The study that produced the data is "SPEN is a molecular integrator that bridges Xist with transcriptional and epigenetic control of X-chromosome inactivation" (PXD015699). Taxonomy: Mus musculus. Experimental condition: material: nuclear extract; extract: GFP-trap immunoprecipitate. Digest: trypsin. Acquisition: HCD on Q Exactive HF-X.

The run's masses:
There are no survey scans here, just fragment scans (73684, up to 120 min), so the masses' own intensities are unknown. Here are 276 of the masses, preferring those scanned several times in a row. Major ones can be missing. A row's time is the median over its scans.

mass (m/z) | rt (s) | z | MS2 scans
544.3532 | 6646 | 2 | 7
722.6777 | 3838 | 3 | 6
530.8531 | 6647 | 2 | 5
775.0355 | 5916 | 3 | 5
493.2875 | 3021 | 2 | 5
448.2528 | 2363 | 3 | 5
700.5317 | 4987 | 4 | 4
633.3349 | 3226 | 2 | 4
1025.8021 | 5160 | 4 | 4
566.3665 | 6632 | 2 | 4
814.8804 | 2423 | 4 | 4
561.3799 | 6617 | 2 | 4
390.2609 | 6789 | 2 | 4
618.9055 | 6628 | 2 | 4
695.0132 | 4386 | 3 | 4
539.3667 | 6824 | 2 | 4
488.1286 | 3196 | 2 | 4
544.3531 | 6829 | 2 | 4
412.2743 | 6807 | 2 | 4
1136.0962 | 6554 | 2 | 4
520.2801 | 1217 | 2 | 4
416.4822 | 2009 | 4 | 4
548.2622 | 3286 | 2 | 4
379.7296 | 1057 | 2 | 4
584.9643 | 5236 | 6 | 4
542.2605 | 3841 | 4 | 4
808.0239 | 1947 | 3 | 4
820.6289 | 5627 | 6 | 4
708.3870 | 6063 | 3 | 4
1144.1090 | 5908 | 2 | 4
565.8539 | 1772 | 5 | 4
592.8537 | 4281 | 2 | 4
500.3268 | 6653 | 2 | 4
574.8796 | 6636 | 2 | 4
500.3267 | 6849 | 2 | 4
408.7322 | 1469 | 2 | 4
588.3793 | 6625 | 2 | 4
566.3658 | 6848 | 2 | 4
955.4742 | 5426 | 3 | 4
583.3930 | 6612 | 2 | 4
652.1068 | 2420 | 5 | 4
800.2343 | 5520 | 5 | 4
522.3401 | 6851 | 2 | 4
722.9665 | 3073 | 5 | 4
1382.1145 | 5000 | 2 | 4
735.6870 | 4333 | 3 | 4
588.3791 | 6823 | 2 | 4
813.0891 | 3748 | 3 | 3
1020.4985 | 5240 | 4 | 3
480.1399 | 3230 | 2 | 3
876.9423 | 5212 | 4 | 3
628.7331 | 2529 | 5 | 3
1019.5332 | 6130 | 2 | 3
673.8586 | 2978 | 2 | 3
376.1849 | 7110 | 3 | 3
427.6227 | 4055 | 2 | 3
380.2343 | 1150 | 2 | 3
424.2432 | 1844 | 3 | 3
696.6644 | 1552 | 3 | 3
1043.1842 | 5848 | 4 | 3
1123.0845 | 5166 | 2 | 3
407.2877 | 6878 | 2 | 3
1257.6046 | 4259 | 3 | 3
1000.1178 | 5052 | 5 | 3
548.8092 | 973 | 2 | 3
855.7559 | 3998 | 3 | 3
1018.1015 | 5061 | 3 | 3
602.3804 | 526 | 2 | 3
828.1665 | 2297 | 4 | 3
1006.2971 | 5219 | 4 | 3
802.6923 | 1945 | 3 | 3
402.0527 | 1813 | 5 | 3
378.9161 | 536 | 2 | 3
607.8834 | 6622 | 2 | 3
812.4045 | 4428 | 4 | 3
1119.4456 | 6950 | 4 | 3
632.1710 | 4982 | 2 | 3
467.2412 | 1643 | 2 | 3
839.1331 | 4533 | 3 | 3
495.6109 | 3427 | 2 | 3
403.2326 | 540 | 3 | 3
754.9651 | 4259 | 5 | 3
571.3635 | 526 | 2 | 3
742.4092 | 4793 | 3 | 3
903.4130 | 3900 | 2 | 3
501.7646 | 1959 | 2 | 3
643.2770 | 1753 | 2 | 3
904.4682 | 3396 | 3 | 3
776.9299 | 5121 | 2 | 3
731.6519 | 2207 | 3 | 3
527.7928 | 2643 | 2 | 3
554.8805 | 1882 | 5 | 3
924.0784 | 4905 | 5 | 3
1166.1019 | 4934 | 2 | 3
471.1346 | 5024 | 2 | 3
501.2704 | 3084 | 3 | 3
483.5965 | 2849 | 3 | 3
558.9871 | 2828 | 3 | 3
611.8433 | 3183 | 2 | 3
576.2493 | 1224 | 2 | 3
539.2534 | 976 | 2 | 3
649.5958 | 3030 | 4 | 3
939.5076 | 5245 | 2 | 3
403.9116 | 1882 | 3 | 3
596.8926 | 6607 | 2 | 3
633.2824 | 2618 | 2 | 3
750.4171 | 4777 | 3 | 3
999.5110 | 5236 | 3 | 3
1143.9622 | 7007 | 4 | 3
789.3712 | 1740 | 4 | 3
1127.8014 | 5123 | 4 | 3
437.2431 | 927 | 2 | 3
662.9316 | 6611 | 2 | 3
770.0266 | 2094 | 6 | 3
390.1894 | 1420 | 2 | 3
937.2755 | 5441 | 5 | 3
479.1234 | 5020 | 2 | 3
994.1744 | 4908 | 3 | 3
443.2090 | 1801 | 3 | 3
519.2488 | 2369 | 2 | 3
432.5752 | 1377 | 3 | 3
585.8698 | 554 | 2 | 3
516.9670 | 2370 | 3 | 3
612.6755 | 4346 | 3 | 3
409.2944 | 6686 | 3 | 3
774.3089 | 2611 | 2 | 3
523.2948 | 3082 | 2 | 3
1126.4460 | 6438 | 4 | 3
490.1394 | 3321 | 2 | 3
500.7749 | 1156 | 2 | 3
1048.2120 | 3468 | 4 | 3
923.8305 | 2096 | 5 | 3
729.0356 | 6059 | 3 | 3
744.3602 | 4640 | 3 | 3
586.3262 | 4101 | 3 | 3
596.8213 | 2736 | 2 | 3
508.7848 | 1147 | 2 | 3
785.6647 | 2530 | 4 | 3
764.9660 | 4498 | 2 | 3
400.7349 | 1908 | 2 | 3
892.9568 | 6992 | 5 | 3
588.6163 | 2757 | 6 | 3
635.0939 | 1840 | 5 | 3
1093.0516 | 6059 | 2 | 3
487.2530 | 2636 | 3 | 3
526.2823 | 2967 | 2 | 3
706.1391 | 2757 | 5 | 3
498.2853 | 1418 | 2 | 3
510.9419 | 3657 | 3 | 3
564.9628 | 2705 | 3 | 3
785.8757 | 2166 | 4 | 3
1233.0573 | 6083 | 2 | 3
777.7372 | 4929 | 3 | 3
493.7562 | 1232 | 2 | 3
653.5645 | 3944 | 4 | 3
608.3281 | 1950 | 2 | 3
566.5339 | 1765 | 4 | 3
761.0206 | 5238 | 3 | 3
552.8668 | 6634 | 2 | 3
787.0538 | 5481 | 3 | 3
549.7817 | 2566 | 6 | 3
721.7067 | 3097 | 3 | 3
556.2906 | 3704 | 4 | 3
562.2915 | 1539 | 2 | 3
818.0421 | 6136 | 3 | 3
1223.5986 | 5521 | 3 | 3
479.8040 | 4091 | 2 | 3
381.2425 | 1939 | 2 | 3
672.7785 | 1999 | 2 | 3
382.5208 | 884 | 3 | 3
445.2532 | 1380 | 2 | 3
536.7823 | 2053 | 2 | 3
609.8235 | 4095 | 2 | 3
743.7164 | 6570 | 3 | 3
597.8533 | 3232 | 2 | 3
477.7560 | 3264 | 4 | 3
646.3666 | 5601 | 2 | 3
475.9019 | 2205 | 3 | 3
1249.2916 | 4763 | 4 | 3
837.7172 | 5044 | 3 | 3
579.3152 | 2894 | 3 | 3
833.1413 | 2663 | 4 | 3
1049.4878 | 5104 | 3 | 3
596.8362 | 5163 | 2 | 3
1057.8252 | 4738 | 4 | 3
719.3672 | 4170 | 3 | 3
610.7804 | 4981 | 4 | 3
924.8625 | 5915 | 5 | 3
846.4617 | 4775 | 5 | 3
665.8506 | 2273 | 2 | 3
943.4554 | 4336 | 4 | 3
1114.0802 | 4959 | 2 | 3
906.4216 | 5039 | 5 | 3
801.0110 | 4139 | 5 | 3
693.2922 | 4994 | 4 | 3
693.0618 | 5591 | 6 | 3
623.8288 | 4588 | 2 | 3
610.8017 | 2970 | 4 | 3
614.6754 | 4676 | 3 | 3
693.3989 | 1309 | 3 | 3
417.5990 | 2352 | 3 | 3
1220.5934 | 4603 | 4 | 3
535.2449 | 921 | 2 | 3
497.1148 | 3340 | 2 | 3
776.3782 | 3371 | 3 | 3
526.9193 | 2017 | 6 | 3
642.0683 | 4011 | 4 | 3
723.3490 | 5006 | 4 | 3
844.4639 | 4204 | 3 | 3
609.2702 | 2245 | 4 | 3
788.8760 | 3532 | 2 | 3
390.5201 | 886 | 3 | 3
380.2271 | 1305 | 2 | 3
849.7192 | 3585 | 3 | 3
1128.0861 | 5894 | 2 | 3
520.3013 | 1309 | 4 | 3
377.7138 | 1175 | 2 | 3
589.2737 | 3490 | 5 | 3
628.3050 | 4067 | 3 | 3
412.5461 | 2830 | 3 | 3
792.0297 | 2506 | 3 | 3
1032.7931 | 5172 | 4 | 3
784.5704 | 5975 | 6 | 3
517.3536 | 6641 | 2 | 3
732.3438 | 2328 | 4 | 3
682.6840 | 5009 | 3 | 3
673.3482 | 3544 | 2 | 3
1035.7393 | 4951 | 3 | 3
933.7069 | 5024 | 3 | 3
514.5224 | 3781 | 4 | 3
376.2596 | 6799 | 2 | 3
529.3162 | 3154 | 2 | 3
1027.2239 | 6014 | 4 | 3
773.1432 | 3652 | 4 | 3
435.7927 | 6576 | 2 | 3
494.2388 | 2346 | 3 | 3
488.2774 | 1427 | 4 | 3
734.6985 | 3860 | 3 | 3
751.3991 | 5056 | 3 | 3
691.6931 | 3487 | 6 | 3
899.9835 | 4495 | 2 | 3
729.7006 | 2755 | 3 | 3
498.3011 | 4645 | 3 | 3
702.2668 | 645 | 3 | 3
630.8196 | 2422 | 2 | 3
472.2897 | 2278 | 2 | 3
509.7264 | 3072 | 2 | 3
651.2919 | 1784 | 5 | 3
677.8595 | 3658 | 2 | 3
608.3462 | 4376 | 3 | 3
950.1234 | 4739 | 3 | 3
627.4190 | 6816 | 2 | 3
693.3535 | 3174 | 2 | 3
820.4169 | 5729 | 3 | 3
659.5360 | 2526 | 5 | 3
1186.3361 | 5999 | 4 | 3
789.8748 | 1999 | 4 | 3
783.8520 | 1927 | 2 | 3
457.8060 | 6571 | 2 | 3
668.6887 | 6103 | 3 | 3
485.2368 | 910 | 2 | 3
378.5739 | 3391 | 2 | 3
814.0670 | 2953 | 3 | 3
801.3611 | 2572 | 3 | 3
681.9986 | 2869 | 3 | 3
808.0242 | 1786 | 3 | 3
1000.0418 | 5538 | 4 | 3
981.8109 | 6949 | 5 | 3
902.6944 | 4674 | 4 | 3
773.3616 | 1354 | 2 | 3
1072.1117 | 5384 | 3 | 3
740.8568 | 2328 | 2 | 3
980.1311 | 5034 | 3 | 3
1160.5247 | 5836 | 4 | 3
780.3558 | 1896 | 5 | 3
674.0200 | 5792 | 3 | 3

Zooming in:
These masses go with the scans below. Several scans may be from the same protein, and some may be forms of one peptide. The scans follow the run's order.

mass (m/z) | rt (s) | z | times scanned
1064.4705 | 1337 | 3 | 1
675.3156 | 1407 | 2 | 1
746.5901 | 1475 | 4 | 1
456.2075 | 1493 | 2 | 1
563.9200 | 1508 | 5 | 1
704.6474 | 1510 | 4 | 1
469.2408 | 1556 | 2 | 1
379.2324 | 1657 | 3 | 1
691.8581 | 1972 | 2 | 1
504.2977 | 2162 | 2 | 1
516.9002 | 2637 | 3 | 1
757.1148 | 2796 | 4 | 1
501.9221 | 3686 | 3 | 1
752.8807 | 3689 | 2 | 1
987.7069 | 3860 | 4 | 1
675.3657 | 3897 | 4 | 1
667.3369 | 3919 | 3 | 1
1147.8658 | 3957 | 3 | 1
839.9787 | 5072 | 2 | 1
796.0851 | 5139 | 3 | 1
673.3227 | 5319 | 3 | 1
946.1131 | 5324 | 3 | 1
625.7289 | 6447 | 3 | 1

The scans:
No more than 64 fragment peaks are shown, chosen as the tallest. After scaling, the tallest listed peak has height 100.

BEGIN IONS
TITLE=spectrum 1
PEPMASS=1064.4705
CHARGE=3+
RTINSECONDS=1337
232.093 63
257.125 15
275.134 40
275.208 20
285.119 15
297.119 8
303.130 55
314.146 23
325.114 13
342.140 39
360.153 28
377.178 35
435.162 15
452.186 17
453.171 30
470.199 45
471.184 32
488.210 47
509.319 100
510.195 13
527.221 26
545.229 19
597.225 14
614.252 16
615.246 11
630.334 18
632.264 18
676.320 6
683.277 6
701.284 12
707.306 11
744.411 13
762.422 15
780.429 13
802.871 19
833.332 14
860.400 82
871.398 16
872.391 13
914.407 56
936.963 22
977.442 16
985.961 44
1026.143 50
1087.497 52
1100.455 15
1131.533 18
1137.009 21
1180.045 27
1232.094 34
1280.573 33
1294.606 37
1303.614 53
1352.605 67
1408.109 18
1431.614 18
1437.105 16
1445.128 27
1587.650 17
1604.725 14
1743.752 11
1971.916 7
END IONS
Peptide call: SSGAGQGSSNSVSDTGAHGVQGSSAGTPSS(ph)PHKK 0.85 or other 0.15
What each peak is: 232.093 b3; 257.125 AGQ internal; 275.134 a4; 275.208 y2; 285.119 b4-18; 303.130 b4; 314.146 GAGQ internal; 342.140 b5-18; 360.153 b5; 470.199 b6-18; 471.184 b6-17; 488.210 b6; 509.319 y4; 527.221 b7-18; 545.229 b7; 614.252 b8-18; 615.246 b8-17; 632.264 b8; 676.320 y5; 701.284 b9-18; 762.422 y7-98; 802.871 y16^2+; 833.332 b10; 860.400 y7; 871.398 y17^2+; 872.391 b20^2+; 936.963 y20-98^2+; 977.442 y20-17^2+; 985.961 y20^2+; 1180.045 y24^2+; 1280.573 y26^2+; 1303.614 y28-98^2+; 1352.605 y28^2+; 1408.109 y29-17^2+; 1431.614 y14-17; 1445.128 y30^2+; 1587.650 b18; 1604.725 y16; 1743.752 b20

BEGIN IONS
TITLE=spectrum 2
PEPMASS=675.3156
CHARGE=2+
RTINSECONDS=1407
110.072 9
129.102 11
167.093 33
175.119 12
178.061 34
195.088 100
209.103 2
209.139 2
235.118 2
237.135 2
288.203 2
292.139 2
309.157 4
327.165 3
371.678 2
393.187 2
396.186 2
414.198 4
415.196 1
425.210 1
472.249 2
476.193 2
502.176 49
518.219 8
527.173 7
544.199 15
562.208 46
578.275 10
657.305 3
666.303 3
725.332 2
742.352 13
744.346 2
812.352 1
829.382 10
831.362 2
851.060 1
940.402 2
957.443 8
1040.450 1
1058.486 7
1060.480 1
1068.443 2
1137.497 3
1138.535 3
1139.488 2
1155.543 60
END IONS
Peptide call: GHPTQSPGYSYR 0.99
What each peak is: 110.072 immonium H; 167.093 a2; 175.119 y1; 195.088 b2; 235.118 HP internal; 292.139 b3; 309.157 PTQ-18 internal; 327.165 PTQ internal; 371.678 y6^2+; 393.187 b4; 414.198 PTQS internal; 415.196 y7^2+; 425.210 y3; 578.275 y10^2+; 666.303 prec-18^2+; 725.332 y6-17; 742.352 y6; 744.346 b8-18; 812.352 y7-17; 829.382 y7; 957.443 y8; 1058.486 y9; 1155.543 y10

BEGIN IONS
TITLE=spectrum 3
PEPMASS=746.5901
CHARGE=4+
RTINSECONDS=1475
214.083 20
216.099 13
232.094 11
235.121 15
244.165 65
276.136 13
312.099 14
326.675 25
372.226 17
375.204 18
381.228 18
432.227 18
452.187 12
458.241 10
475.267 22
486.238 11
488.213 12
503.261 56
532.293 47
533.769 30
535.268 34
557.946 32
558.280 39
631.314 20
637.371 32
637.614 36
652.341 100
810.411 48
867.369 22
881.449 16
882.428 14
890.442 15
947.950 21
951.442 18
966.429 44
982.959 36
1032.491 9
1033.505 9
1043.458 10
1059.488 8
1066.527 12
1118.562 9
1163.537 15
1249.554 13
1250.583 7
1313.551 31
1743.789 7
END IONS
Compared with scan 1, this peptide measures about 208.06 Da lighter. Recurring here: that scan's b3 and b6. Moved by the same mass: scan 1's y7 to 652.341 (y6 here).
Peptide call: SSGAGQGSSNSVSDTGAHGVQGSSAGTPSSPHK 0.90
What each peak is: 214.083 b3-18; 216.099 SGA internal; 232.094 b3; 326.675 y6^2+; 381.228 y3; 432.227 y9-18^2+; 488.213 b6; 652.341 y6; 810.411 y8; 881.449 y9; 982.959 y21^2+; 1032.491 y22^2+; 1249.554 b29-18^2+

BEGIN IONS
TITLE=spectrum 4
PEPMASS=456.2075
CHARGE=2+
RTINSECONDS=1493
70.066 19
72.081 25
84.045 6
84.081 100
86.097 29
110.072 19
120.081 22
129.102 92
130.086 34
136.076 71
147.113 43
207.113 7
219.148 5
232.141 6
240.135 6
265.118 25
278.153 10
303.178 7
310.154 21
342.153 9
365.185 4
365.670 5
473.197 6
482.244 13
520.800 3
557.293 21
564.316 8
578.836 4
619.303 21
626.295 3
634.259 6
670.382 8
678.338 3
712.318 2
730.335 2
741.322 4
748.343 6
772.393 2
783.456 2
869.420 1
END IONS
Peptide call: YEHGFMK 0.99
What each peak is: 84.045 immonium E-18; 84.081 immonium K-17; 110.072 immonium H; 120.081 immonium F; 129.102 y1-18; 130.086 y1-17; 136.076 immonium Y; 147.113 y1; 265.118 a2; 278.153 y2; 310.154 y5^2+; 342.153 HGF internal; 365.670 y6-18^2+; 473.197 HGFM internal; 482.244 y4; 619.303 y5; 634.259 b5; 730.335 y6-18; 748.343 y6

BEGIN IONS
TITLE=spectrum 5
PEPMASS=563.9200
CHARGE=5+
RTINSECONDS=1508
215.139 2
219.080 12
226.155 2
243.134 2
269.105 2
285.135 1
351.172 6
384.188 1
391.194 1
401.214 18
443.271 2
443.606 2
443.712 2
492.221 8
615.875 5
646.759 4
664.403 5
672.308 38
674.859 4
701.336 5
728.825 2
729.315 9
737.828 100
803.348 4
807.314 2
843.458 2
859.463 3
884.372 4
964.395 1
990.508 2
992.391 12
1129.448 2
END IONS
Peptide call: SSHAGDVAAEKPIPKPPPAKPSRPRPK 0.60 or other 0.40
What each peak is: 226.155 y2-18; 269.105 b6-18^2+; 384.188 b12^3+; 443.271 y12^3+; 443.606 y12^3+ isotope; 615.875 y11^2+; 664.403 y12^2+
Probable second peptide in the scan: SMMGDREGQHYPER (3+), giving 219.080 b2; 401.214 y3; 701.336 y5; 807.314 b7; 992.391 b9; 1129.448 b10

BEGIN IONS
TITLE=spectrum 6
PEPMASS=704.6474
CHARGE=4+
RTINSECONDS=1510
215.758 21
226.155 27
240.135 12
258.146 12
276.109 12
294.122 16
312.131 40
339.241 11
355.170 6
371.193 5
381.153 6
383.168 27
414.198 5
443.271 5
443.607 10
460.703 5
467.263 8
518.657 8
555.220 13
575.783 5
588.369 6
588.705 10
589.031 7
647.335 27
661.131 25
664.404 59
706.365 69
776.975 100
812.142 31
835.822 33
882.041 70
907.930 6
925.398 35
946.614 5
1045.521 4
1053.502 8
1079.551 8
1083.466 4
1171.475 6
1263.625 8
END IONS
Peptide call: SSHAGDVAAEKPIPKPPPAKPSRPRPK 0.90
What each peak is: 226.155 y2-18; 240.135 EK-18 internal; 258.146 EK internal; 294.122 b3-18; 312.131 b3; 339.241 KPI internal; 355.170 a4; 371.193 VAAE internal; 381.153 HAGD internal; 383.168 b4; 443.271 y12^3+; 555.220 b6; 575.783 b12^2+; 588.369 y16^3+; 588.705 y16^3+ isotope; 661.131 y25^4+; 664.404 y12^2+; 776.975 y14^2+; 882.041 y16^2+; 925.398 b10; 1053.502 b11; 1263.625 b13

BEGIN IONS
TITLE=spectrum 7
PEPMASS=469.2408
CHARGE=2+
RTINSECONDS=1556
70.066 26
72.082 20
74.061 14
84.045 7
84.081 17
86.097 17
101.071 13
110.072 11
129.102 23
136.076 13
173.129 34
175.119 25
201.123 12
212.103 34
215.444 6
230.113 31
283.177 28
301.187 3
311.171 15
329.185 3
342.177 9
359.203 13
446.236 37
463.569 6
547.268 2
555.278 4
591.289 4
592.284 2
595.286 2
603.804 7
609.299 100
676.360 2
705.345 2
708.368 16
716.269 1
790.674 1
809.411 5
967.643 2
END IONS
Peptide call: GATVYSPSR 0.99
What each peak is: 70.066 immonium P; 72.082 immonium V; 74.061 immonium T; 101.071 a2; 136.076 immonium Y; 173.129 TV-28 internal; 175.119 y1; 201.123 TV internal; 212.103 b3-18; 230.113 b3; 301.187 a4; 311.171 b4-18; 329.185 b4; 342.177 y3-17; 359.203 y3; 446.236 y4; 591.289 y5-18; 609.299 y5; 708.368 y6; 809.411 y7

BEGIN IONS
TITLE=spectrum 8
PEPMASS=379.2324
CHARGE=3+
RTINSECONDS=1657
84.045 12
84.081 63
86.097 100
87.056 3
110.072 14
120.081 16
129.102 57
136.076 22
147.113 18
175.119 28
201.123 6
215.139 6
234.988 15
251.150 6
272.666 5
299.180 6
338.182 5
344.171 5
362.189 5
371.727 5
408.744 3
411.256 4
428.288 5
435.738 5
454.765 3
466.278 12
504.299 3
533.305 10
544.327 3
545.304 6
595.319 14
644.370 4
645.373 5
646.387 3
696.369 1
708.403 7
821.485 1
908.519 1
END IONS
Peptide call: KVSLLEYRK 0.99
What each peak is: 84.045 immonium E-18; 84.081 immonium K-17; 86.097 immonium L/I; 129.102 y1-18; 136.076 immonium Y; 147.113 y1; 411.256 b4-17; 428.288 b4; 454.765 y7^2+; 466.278 y3; 504.299 y8^2+; 595.319 y4; 708.403 y5; 821.485 y6; 908.519 y7

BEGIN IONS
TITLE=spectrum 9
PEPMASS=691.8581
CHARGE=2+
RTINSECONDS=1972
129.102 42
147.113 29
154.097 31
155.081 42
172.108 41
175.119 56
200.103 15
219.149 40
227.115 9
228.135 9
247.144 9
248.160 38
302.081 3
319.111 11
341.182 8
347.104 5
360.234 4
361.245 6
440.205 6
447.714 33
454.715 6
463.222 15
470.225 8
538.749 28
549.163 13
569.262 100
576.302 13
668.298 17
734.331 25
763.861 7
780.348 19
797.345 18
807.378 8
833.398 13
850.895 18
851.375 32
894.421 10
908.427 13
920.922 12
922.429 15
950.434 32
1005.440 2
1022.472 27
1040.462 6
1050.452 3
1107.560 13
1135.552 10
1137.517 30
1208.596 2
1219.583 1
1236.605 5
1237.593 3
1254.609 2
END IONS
Peptide call: SRYLMEQNITK 0.90
What each peak is: 129.102 y1-18; 147.113 y1; 227.115 b2-17; 248.160 y2; 361.245 y3; 454.715 b7^2+; 908.427 b7; 1005.440 b8-17; 1022.472 b8; 1107.560 a9; 1135.552 b9; 1219.583 b10-17; 1236.605 b10

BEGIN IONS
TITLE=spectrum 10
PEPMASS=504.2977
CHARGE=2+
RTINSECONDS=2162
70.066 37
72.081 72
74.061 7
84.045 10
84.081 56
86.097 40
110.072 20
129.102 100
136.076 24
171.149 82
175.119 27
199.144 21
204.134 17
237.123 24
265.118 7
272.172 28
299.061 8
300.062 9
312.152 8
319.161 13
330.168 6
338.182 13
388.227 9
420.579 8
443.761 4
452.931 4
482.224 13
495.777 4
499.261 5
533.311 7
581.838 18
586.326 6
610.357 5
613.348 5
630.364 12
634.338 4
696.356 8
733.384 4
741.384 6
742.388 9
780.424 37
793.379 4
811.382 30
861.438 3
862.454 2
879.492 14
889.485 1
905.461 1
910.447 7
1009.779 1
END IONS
Peptide call: KVSLLEYR 0.95
What each peak is: 72.081 immonium V; 84.045 immonium E-18; 84.081 immonium K-17; 86.097 immonium L/I; 136.076 immonium Y; 175.119 y1; 338.182 y2; 495.777 prec-17^2+; 780.424 y6; 862.454 y7-17; 879.492 y7

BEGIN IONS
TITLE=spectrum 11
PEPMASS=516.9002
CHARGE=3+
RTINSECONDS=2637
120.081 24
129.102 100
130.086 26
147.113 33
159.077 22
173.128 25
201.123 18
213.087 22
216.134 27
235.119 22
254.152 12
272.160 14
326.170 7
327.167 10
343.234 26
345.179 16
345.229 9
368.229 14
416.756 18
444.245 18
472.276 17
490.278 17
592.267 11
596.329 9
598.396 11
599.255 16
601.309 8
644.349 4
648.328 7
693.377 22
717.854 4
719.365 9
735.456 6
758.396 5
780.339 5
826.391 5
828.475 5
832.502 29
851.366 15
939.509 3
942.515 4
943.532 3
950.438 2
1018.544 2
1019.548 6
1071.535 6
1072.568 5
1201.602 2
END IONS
Peptide call: unassigned

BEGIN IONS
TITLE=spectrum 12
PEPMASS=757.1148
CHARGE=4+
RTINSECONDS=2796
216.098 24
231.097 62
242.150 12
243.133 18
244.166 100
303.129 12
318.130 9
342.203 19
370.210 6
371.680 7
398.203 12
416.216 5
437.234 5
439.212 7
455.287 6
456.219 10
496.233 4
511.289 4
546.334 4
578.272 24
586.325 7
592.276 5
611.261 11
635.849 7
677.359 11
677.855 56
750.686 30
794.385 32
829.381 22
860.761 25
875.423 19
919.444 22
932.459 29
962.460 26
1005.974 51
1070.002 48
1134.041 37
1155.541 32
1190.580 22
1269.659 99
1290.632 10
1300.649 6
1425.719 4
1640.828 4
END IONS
Against scan 2, the neutral mass is about 1675.81 Da heavier. Shared peaks include scan 2's y6^2+, y7, y10 and y10^2+.
Peptide call: TESQSLLQQSSSPFRGHPTQSPGYSYR 0.99
What each peak is: 216.098 SQ internal; 231.097 b2; 242.150 LQ internal; 303.129 SQS internal; 318.130 b3; 370.210 LQQ internal; 371.680 y6^2+; 416.216 SQSL internal; 578.272 y10^2+; 794.385 b22^3+; 829.381 y7; 860.761 y23^3+; 875.423 y15^2+; 932.459 y25^3+; 962.460 y17^2+; 1005.974 y18^2+; 1070.002 y19^2+; 1134.041 y20^2+; 1155.541 y10; 1190.580 y21^2+; 1290.632 y23^2+

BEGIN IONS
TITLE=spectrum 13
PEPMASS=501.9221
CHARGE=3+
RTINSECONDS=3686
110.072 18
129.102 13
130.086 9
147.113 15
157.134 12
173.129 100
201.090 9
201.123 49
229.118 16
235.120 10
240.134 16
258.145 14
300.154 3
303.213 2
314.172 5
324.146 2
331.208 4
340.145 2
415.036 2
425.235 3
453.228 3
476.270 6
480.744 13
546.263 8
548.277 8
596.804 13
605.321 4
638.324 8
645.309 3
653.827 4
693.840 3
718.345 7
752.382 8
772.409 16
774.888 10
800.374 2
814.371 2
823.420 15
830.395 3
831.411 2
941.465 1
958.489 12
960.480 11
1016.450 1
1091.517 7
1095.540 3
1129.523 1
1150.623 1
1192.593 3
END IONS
Peptide call: VEAIMHAFESLEK 0.99
What each peak is: 110.072 immonium H; 129.102 y1-18; 130.086 y1-17; 147.113 y1; 201.123 a2; 229.118 b2; 258.145 y2-18; 300.154 b3; 314.172 EAI internal; 340.145 MHA internal; 453.228 AIMH internal; 476.270 y4; 480.744 y8^2+; 546.263 y9^2+; 638.324 y11^2+; 693.840 y12-18^2+; 752.382 b7; 823.420 y7; 960.480 y8; 1091.517 y9

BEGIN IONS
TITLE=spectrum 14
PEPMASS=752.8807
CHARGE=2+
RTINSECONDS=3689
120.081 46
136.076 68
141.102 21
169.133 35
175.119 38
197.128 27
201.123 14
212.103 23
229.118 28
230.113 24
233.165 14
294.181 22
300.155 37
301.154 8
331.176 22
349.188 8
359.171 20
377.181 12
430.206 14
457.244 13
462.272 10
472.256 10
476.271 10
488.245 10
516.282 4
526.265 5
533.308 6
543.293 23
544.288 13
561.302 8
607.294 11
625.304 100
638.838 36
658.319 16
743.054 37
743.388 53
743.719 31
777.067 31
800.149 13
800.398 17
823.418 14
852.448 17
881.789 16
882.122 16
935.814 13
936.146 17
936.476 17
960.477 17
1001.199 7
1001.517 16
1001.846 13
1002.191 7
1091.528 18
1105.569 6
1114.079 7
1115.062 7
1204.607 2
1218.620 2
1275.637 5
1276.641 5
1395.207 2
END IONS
Peptide call: VEAIMHAFESLEK as its M+1 isotope 0.80 or other 0.20
What each peak is: 120.081 immonium F; 201.123 a2; 229.118 b2; 300.155 b3; 476.271 y4; 526.265 b5-18; 823.418 y7; 960.477 y8; 1204.607 y10; 1275.637 y11; 1276.641 y11 isotope

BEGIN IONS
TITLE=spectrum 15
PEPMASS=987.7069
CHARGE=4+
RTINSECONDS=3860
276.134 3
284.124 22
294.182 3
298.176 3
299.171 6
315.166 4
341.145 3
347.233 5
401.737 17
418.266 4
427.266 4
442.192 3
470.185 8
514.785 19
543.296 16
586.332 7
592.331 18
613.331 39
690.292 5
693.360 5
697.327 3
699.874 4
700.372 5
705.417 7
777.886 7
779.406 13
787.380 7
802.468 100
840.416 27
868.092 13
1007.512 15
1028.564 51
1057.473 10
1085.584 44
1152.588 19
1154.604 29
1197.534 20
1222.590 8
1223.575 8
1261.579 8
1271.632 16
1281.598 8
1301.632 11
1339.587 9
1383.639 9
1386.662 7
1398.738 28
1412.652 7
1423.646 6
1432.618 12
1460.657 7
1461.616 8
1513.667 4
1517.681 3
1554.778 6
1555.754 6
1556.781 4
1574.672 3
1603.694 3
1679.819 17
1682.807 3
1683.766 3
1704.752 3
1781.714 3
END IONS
Peptide call: VAQKGEPS(ph)PTWESNITEKESDPADGEGPEPLSSALSK 0.85 or other 0.15
What each peak is: 284.124 GEP internal; 298.176 PLS internal; 299.171 b3; 315.166 KGE internal; 341.145 PADG internal; 347.233 y3; 401.737 y8^2+; 418.266 y4; 427.266 b4; 470.185 PADGE internal; 514.785 y10^2+; 543.296 y11^2+; 592.331 y6; 613.331 b6; 693.360 b7-17; 705.417 y7; 777.886 y16^2+; 779.406 b8-98; 802.468 y8; 1028.564 y10; 1057.473 b10-18; 1085.584 y11; 1197.534 b21^2+; 1261.579 b11; 1271.632 y13; 1386.662 y14; 1554.778 y16; 1574.672 b14-17; 1683.766 y32-98^2+; 1704.752 b15

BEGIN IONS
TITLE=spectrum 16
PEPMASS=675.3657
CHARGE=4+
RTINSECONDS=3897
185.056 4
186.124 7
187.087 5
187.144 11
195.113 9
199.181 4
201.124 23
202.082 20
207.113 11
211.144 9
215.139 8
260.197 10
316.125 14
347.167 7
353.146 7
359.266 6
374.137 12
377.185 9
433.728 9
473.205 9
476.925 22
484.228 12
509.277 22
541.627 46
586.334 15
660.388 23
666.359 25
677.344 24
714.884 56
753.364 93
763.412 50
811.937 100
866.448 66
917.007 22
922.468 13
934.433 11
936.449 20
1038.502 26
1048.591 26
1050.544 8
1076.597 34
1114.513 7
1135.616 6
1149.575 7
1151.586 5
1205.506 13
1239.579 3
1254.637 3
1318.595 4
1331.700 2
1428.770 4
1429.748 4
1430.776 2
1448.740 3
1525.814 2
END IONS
Peptide call: RNPNAAELPLPPPPSFPTIGAETRR 0.90
What each peak is: 187.144 TI-28 internal; 195.113 PP internal; 211.144 LP internal; 215.139 TI internal; 377.185 b7^2+; 433.728 b8^2+; 476.925 y13^3+; 509.277 y14^3+; 541.627 y15^3+; 666.359 y12^2+; 714.884 y13^2+; 753.364 b7; 763.412 y14^2+; 811.937 y15^2+; 866.448 b8; 917.007 y17^2+; 1331.700 y12; 1428.770 y13; 1525.814 y14

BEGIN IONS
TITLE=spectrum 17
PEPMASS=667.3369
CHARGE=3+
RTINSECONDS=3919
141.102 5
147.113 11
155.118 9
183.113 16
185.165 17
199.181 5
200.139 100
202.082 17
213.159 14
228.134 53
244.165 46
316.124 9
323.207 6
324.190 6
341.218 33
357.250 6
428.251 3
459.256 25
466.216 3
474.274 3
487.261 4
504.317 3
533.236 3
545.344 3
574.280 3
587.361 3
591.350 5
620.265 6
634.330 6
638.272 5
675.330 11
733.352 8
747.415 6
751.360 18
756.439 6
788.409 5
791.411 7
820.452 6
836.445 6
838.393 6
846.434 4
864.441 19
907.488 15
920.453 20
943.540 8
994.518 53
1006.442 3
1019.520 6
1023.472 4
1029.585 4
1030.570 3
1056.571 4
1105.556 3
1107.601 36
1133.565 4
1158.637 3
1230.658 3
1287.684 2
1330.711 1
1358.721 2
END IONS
Peptide call: KYSDISGLLANYTDPQSK 0.90
What each peak is: 147.113 y1; 459.256 y4; 574.280 y5; 675.330 y6; 733.352 b7-18; 751.360 b7; 836.445 a8; 838.393 y7; 846.434 b8-18; 864.441 b8; 1006.442 y9-17; 1023.472 y9
Probable second peptide in the scan: NLLSSTQSFIPK (2+), giving 228.134 b2; 244.165 y2; 341.218 b3; 357.250 y3; 428.251 b4; 504.317 y4; 591.350 y5; 820.452 y7; 907.488 y8; 994.518 y9; 1107.601 y10

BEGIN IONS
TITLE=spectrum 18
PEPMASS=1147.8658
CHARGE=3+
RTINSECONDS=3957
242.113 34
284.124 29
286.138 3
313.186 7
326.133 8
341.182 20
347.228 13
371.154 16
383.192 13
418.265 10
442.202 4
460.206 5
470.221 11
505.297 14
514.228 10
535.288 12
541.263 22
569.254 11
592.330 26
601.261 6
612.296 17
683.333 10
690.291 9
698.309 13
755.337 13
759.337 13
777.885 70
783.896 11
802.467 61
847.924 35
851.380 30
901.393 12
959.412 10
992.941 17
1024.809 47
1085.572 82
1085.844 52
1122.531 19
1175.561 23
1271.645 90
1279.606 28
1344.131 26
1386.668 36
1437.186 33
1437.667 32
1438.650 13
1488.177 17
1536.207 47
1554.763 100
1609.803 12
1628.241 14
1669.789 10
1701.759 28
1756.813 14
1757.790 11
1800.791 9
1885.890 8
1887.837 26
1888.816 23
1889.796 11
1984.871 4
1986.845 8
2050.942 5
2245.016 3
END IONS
Compared with scan 15, the neutral mass is about 506.22 Da lighter. Shared peaks include scan 15's y4, y6, y8, y11, y13, y14, y16 and y16^2+.
Peptide call: GEPSPTWESNITEKESDPADGEGPEPLSSALSK 0.99
What each peak is: 284.124 b3; 286.138 SPT internal; 347.228 y3; 371.154 b4; 383.192 PSPT internal; 418.265 y4; 460.206 KESD internal; 505.297 y5; 514.228 PTWE internal; 541.263 a6; 569.254 b6; 592.330 y6; 601.261 PTWES internal; 698.309 PSPTWE internal; 755.337 b7; 777.885 y16^2+; 802.467 y8; 992.941 b18^2+; 1085.572 y11; 1085.844 y31^3+; 1122.531 y22^2+; 1271.645 y13; 1279.606 y25^2+; 1344.131 y26^2+; 1386.668 y14; 1437.186 y27^2+; 1536.207 y29^2+; 1554.763 y16; 1628.241 y31^2+; 1669.789 y17; 1756.813 y18; 1885.890 y19; 1887.837 b17; 1984.871 b18

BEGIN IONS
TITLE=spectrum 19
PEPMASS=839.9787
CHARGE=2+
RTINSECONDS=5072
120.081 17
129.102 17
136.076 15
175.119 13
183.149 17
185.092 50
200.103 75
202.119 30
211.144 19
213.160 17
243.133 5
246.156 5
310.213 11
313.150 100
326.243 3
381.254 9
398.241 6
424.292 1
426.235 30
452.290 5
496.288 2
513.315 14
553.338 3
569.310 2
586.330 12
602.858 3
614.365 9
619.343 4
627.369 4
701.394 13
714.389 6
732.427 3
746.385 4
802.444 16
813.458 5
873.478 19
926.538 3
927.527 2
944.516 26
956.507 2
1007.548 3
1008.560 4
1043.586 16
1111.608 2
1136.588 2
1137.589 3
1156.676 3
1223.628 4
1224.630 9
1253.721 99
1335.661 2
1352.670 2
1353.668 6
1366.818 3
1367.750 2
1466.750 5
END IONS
Peptide call: (ac)-AAQIPIVAATSTPAVAR 0.99
What each peak is: 175.119 y1; 183.149 IP-28 internal; 185.092 b2; 200.103 AQ internal; 211.144 IP internal; 213.160 IV internal; 246.156 y2; 310.213 PIV internal; 313.150 b3; 398.241 a4; 426.235 b4; 452.290 QIPI internal; 496.288 y5-17; 513.315 y5; 553.338 PIVAAT internal; 614.365 y6; 619.343 b6-17; 627.369 y13^2+; 701.394 y7; 802.444 y8; 873.478 y9; 944.516 y10; 1043.586 y11; 1156.676 y12; 1253.721 y13; 1366.818 y14

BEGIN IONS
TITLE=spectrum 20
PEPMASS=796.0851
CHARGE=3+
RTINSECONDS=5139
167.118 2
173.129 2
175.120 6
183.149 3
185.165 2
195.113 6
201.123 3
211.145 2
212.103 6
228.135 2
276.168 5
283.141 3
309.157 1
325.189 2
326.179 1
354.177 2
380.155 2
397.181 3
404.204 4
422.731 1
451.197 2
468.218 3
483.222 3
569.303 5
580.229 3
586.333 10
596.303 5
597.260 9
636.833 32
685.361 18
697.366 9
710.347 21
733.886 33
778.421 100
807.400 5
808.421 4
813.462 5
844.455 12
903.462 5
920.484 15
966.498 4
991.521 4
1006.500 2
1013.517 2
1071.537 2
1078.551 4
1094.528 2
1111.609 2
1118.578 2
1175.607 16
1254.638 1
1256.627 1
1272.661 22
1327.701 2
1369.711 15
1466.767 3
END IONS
Peptide call: NPNAAELPLPPPPSFPTIGAETR 0.99
What each peak is: 167.118 PP-28 internal; 175.120 y1; 183.149 LP-28 internal; 195.113 PP internal; 211.145 LP internal; 212.103 b2; 276.168 y2; 283.141 PNA internal; 354.177 PNAA internal; 380.155 b4-17; 397.181 b4; 422.731 y8^2+; 451.197 b5-17; 468.218 b5; 483.222 PNAAE internal; 596.303 PNAAEL internal; 597.260 b6; 636.833 y12^2+; 685.361 y13^2+; 710.347 b7; 733.886 y14^2+; 807.400 b8; 844.455 y8; 903.462 b9-17; 920.484 b9; 991.521 y9; 1078.551 y10; 1175.607 y11; 1254.638 y12-18; 1272.661 y12; 1369.711 y13; 1466.767 y14

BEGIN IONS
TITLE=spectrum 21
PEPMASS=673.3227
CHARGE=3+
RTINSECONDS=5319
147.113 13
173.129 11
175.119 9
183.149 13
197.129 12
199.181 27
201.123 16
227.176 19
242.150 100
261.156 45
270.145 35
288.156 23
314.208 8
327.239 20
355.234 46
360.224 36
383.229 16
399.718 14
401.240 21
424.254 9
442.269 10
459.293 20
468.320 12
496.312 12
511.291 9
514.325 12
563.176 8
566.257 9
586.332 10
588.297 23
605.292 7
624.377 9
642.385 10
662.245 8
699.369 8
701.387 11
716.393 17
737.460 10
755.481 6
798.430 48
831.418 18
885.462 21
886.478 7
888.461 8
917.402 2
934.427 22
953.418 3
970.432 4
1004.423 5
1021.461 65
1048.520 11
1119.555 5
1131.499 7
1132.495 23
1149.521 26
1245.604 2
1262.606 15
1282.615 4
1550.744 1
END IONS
Peptide call: TEFNLMYAYSPLNAMPR 0.99
What each peak is: 175.119 y1; 399.718 y7^2+; 588.297 y5; 605.292 b5; 701.387 y6; 798.430 y7; 885.462 y8; 953.418 b8-17; 970.432 b8; 1048.520 y9; 1119.555 y10; 1282.615 y11
Probable second peptide in the scan: GAIILSSLLQSCDQEVVNK (3+), giving 147.113 y1; 242.150 b3; 261.156 y2; 355.234 b4; 360.224 y3; 459.293 y4; 468.320 b5; 642.385 b7; 716.393 y6; 831.418 y7; 934.427 y8; 1021.461 y9; 1149.521 y10; 1262.606 y11

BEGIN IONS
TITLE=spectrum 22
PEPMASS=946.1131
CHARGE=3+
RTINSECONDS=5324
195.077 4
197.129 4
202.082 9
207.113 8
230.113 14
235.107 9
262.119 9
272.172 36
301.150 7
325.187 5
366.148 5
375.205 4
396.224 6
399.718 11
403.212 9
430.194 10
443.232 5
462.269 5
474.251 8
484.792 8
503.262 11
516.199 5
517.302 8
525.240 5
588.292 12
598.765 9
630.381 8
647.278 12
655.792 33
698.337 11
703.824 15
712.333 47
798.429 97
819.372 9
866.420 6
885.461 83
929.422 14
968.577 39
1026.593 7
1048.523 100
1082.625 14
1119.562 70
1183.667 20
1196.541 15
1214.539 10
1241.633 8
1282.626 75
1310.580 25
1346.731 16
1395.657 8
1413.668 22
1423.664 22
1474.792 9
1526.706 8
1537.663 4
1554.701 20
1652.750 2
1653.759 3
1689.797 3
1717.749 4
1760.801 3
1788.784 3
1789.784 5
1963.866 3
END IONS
Against scan 21, this peptide measures about 818.37 Da heavier. The peaks in common include scan 21's y5, y7, y7^2+, y8, y9, y10 and y11. Moved by the same mass: that scan's b5 to 1423.664 (b12 here).
Peptide call: NSDQAFRTEFNLMYAYSPLNAMPR 0.99
What each peak is: 202.082 b2; 207.113 YA-28 internal; 235.107 YA internal; 262.119 FN internal; 272.172 y2; 325.187 PLN internal; 366.148 MYA internal; 375.205 FNL internal; 396.224 PLNA internal; 399.718 y7^2+; 403.212 y3; 443.232 y8^2+; 474.251 y4; 516.199 b5; 525.240 b9^2+; 588.292 y5; 598.765 b10^2+; 647.278 b11-17^2+; 655.792 b11^2+; 698.337 y12-18^2+; 703.824 b12-17^2+; 712.333 b12^2+; 798.429 y7; 819.372 b7; 885.461 y8; 1048.523 y9; 1119.562 y10; 1196.541 b10; 1282.626 y11; 1310.580 b11; 1395.657 y12-18; 1413.668 y12; 1423.664 b12; 1526.706 a13; 1537.663 b13-17; 1554.701 b13; 1717.749 b14

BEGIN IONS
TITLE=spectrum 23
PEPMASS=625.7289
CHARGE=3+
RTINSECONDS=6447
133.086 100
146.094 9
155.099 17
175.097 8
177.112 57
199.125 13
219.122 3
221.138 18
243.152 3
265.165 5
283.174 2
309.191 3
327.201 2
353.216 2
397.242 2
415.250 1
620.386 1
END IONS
Peptide call: unknown

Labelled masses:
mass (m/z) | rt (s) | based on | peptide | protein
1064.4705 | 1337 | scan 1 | SSGAGQGSSNSVSDTGAHGVQGSSAGTPSS(ph)PHKK | Setd5
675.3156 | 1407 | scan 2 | GHPTQSPGYSYR | Setd5
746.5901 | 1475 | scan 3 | SSGAGQGSSNSVSDTGAHGVQGSSAGTPSSPHK | Setd5
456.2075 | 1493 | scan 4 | YEHGFMK | Setd5
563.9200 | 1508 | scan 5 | SSHAGDVAAEKPIPKPPPAKPSRPRPK (uncertain) | Setd5, if the peptide is right
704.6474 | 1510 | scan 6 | SSHAGDVAAEKPIPKPPPAKPSRPRPK | Setd5
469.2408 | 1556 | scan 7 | GATVYSPSR | Setd5
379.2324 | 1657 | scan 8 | KVSLLEYRK | Setd5 (or a close relative)
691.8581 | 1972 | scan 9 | SRYLMEQNITK | Setd5
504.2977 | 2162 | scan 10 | KVSLLEYR | Setd5 (or a close relative)
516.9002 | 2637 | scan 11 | not assigned | -
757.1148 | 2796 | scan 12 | TESQSLLQQSSSPFRGHPTQSPGYSYR | Setd5
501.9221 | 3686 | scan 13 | VEAIMHAFESLEK | Setd5
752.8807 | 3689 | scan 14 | VEAIMHAFESLEK as its M+1 isotope (uncertain) | Setd5, if the peptide is right
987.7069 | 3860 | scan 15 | VAQKGEPS(ph)PTWESNITEKESDPADGEGPEPLSSALSK | Setd5
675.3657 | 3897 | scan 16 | RNPNAAELPLPPPPSFPTIGAETRR | Setd5
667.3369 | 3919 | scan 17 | KYSDISGLLANYTDPQSK | Ino80c
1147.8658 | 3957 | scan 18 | GEPSPTWESNITEKESDPADGEGPEPLSSALSK | Setd5
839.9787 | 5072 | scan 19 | (ac)-AAQIPIVAATSTPAVAR | Ino80c
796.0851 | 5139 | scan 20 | NPNAAELPLPPPPSFPTIGAETR | Setd5
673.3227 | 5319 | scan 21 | TEFNLMYAYSPLNAMPR | Setd5
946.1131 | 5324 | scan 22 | NSDQAFRTEFNLMYAYSPLNAMPR | Setd5
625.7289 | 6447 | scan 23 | not assigned | -

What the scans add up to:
- Scans 1, 2, 3, 4, 6, 7, 8, 9, 10, 12, 13, 15, 16, 18, 20, 21 and 22: 17 peptides of Histone-lysine N-methyltransferase SETD5 (Setd5, Q5XJV7). These scans cover residues 416-440, 515-527, 590-616, 836-846, 972-995, 1029-1035, 1065-1073, 1095-1128, 1190-1235 and 1248-1274 of its 1441 residues. 2 of the peptides could also come from a close relative. Scans 5 and 14 may belong here too.
- Scans 17 and 19: 2 peptides of INO80 complex subunit C (Ino80c, Q8BHA0). These scans cover residues 2-18 and 140-157 of its 191 residues.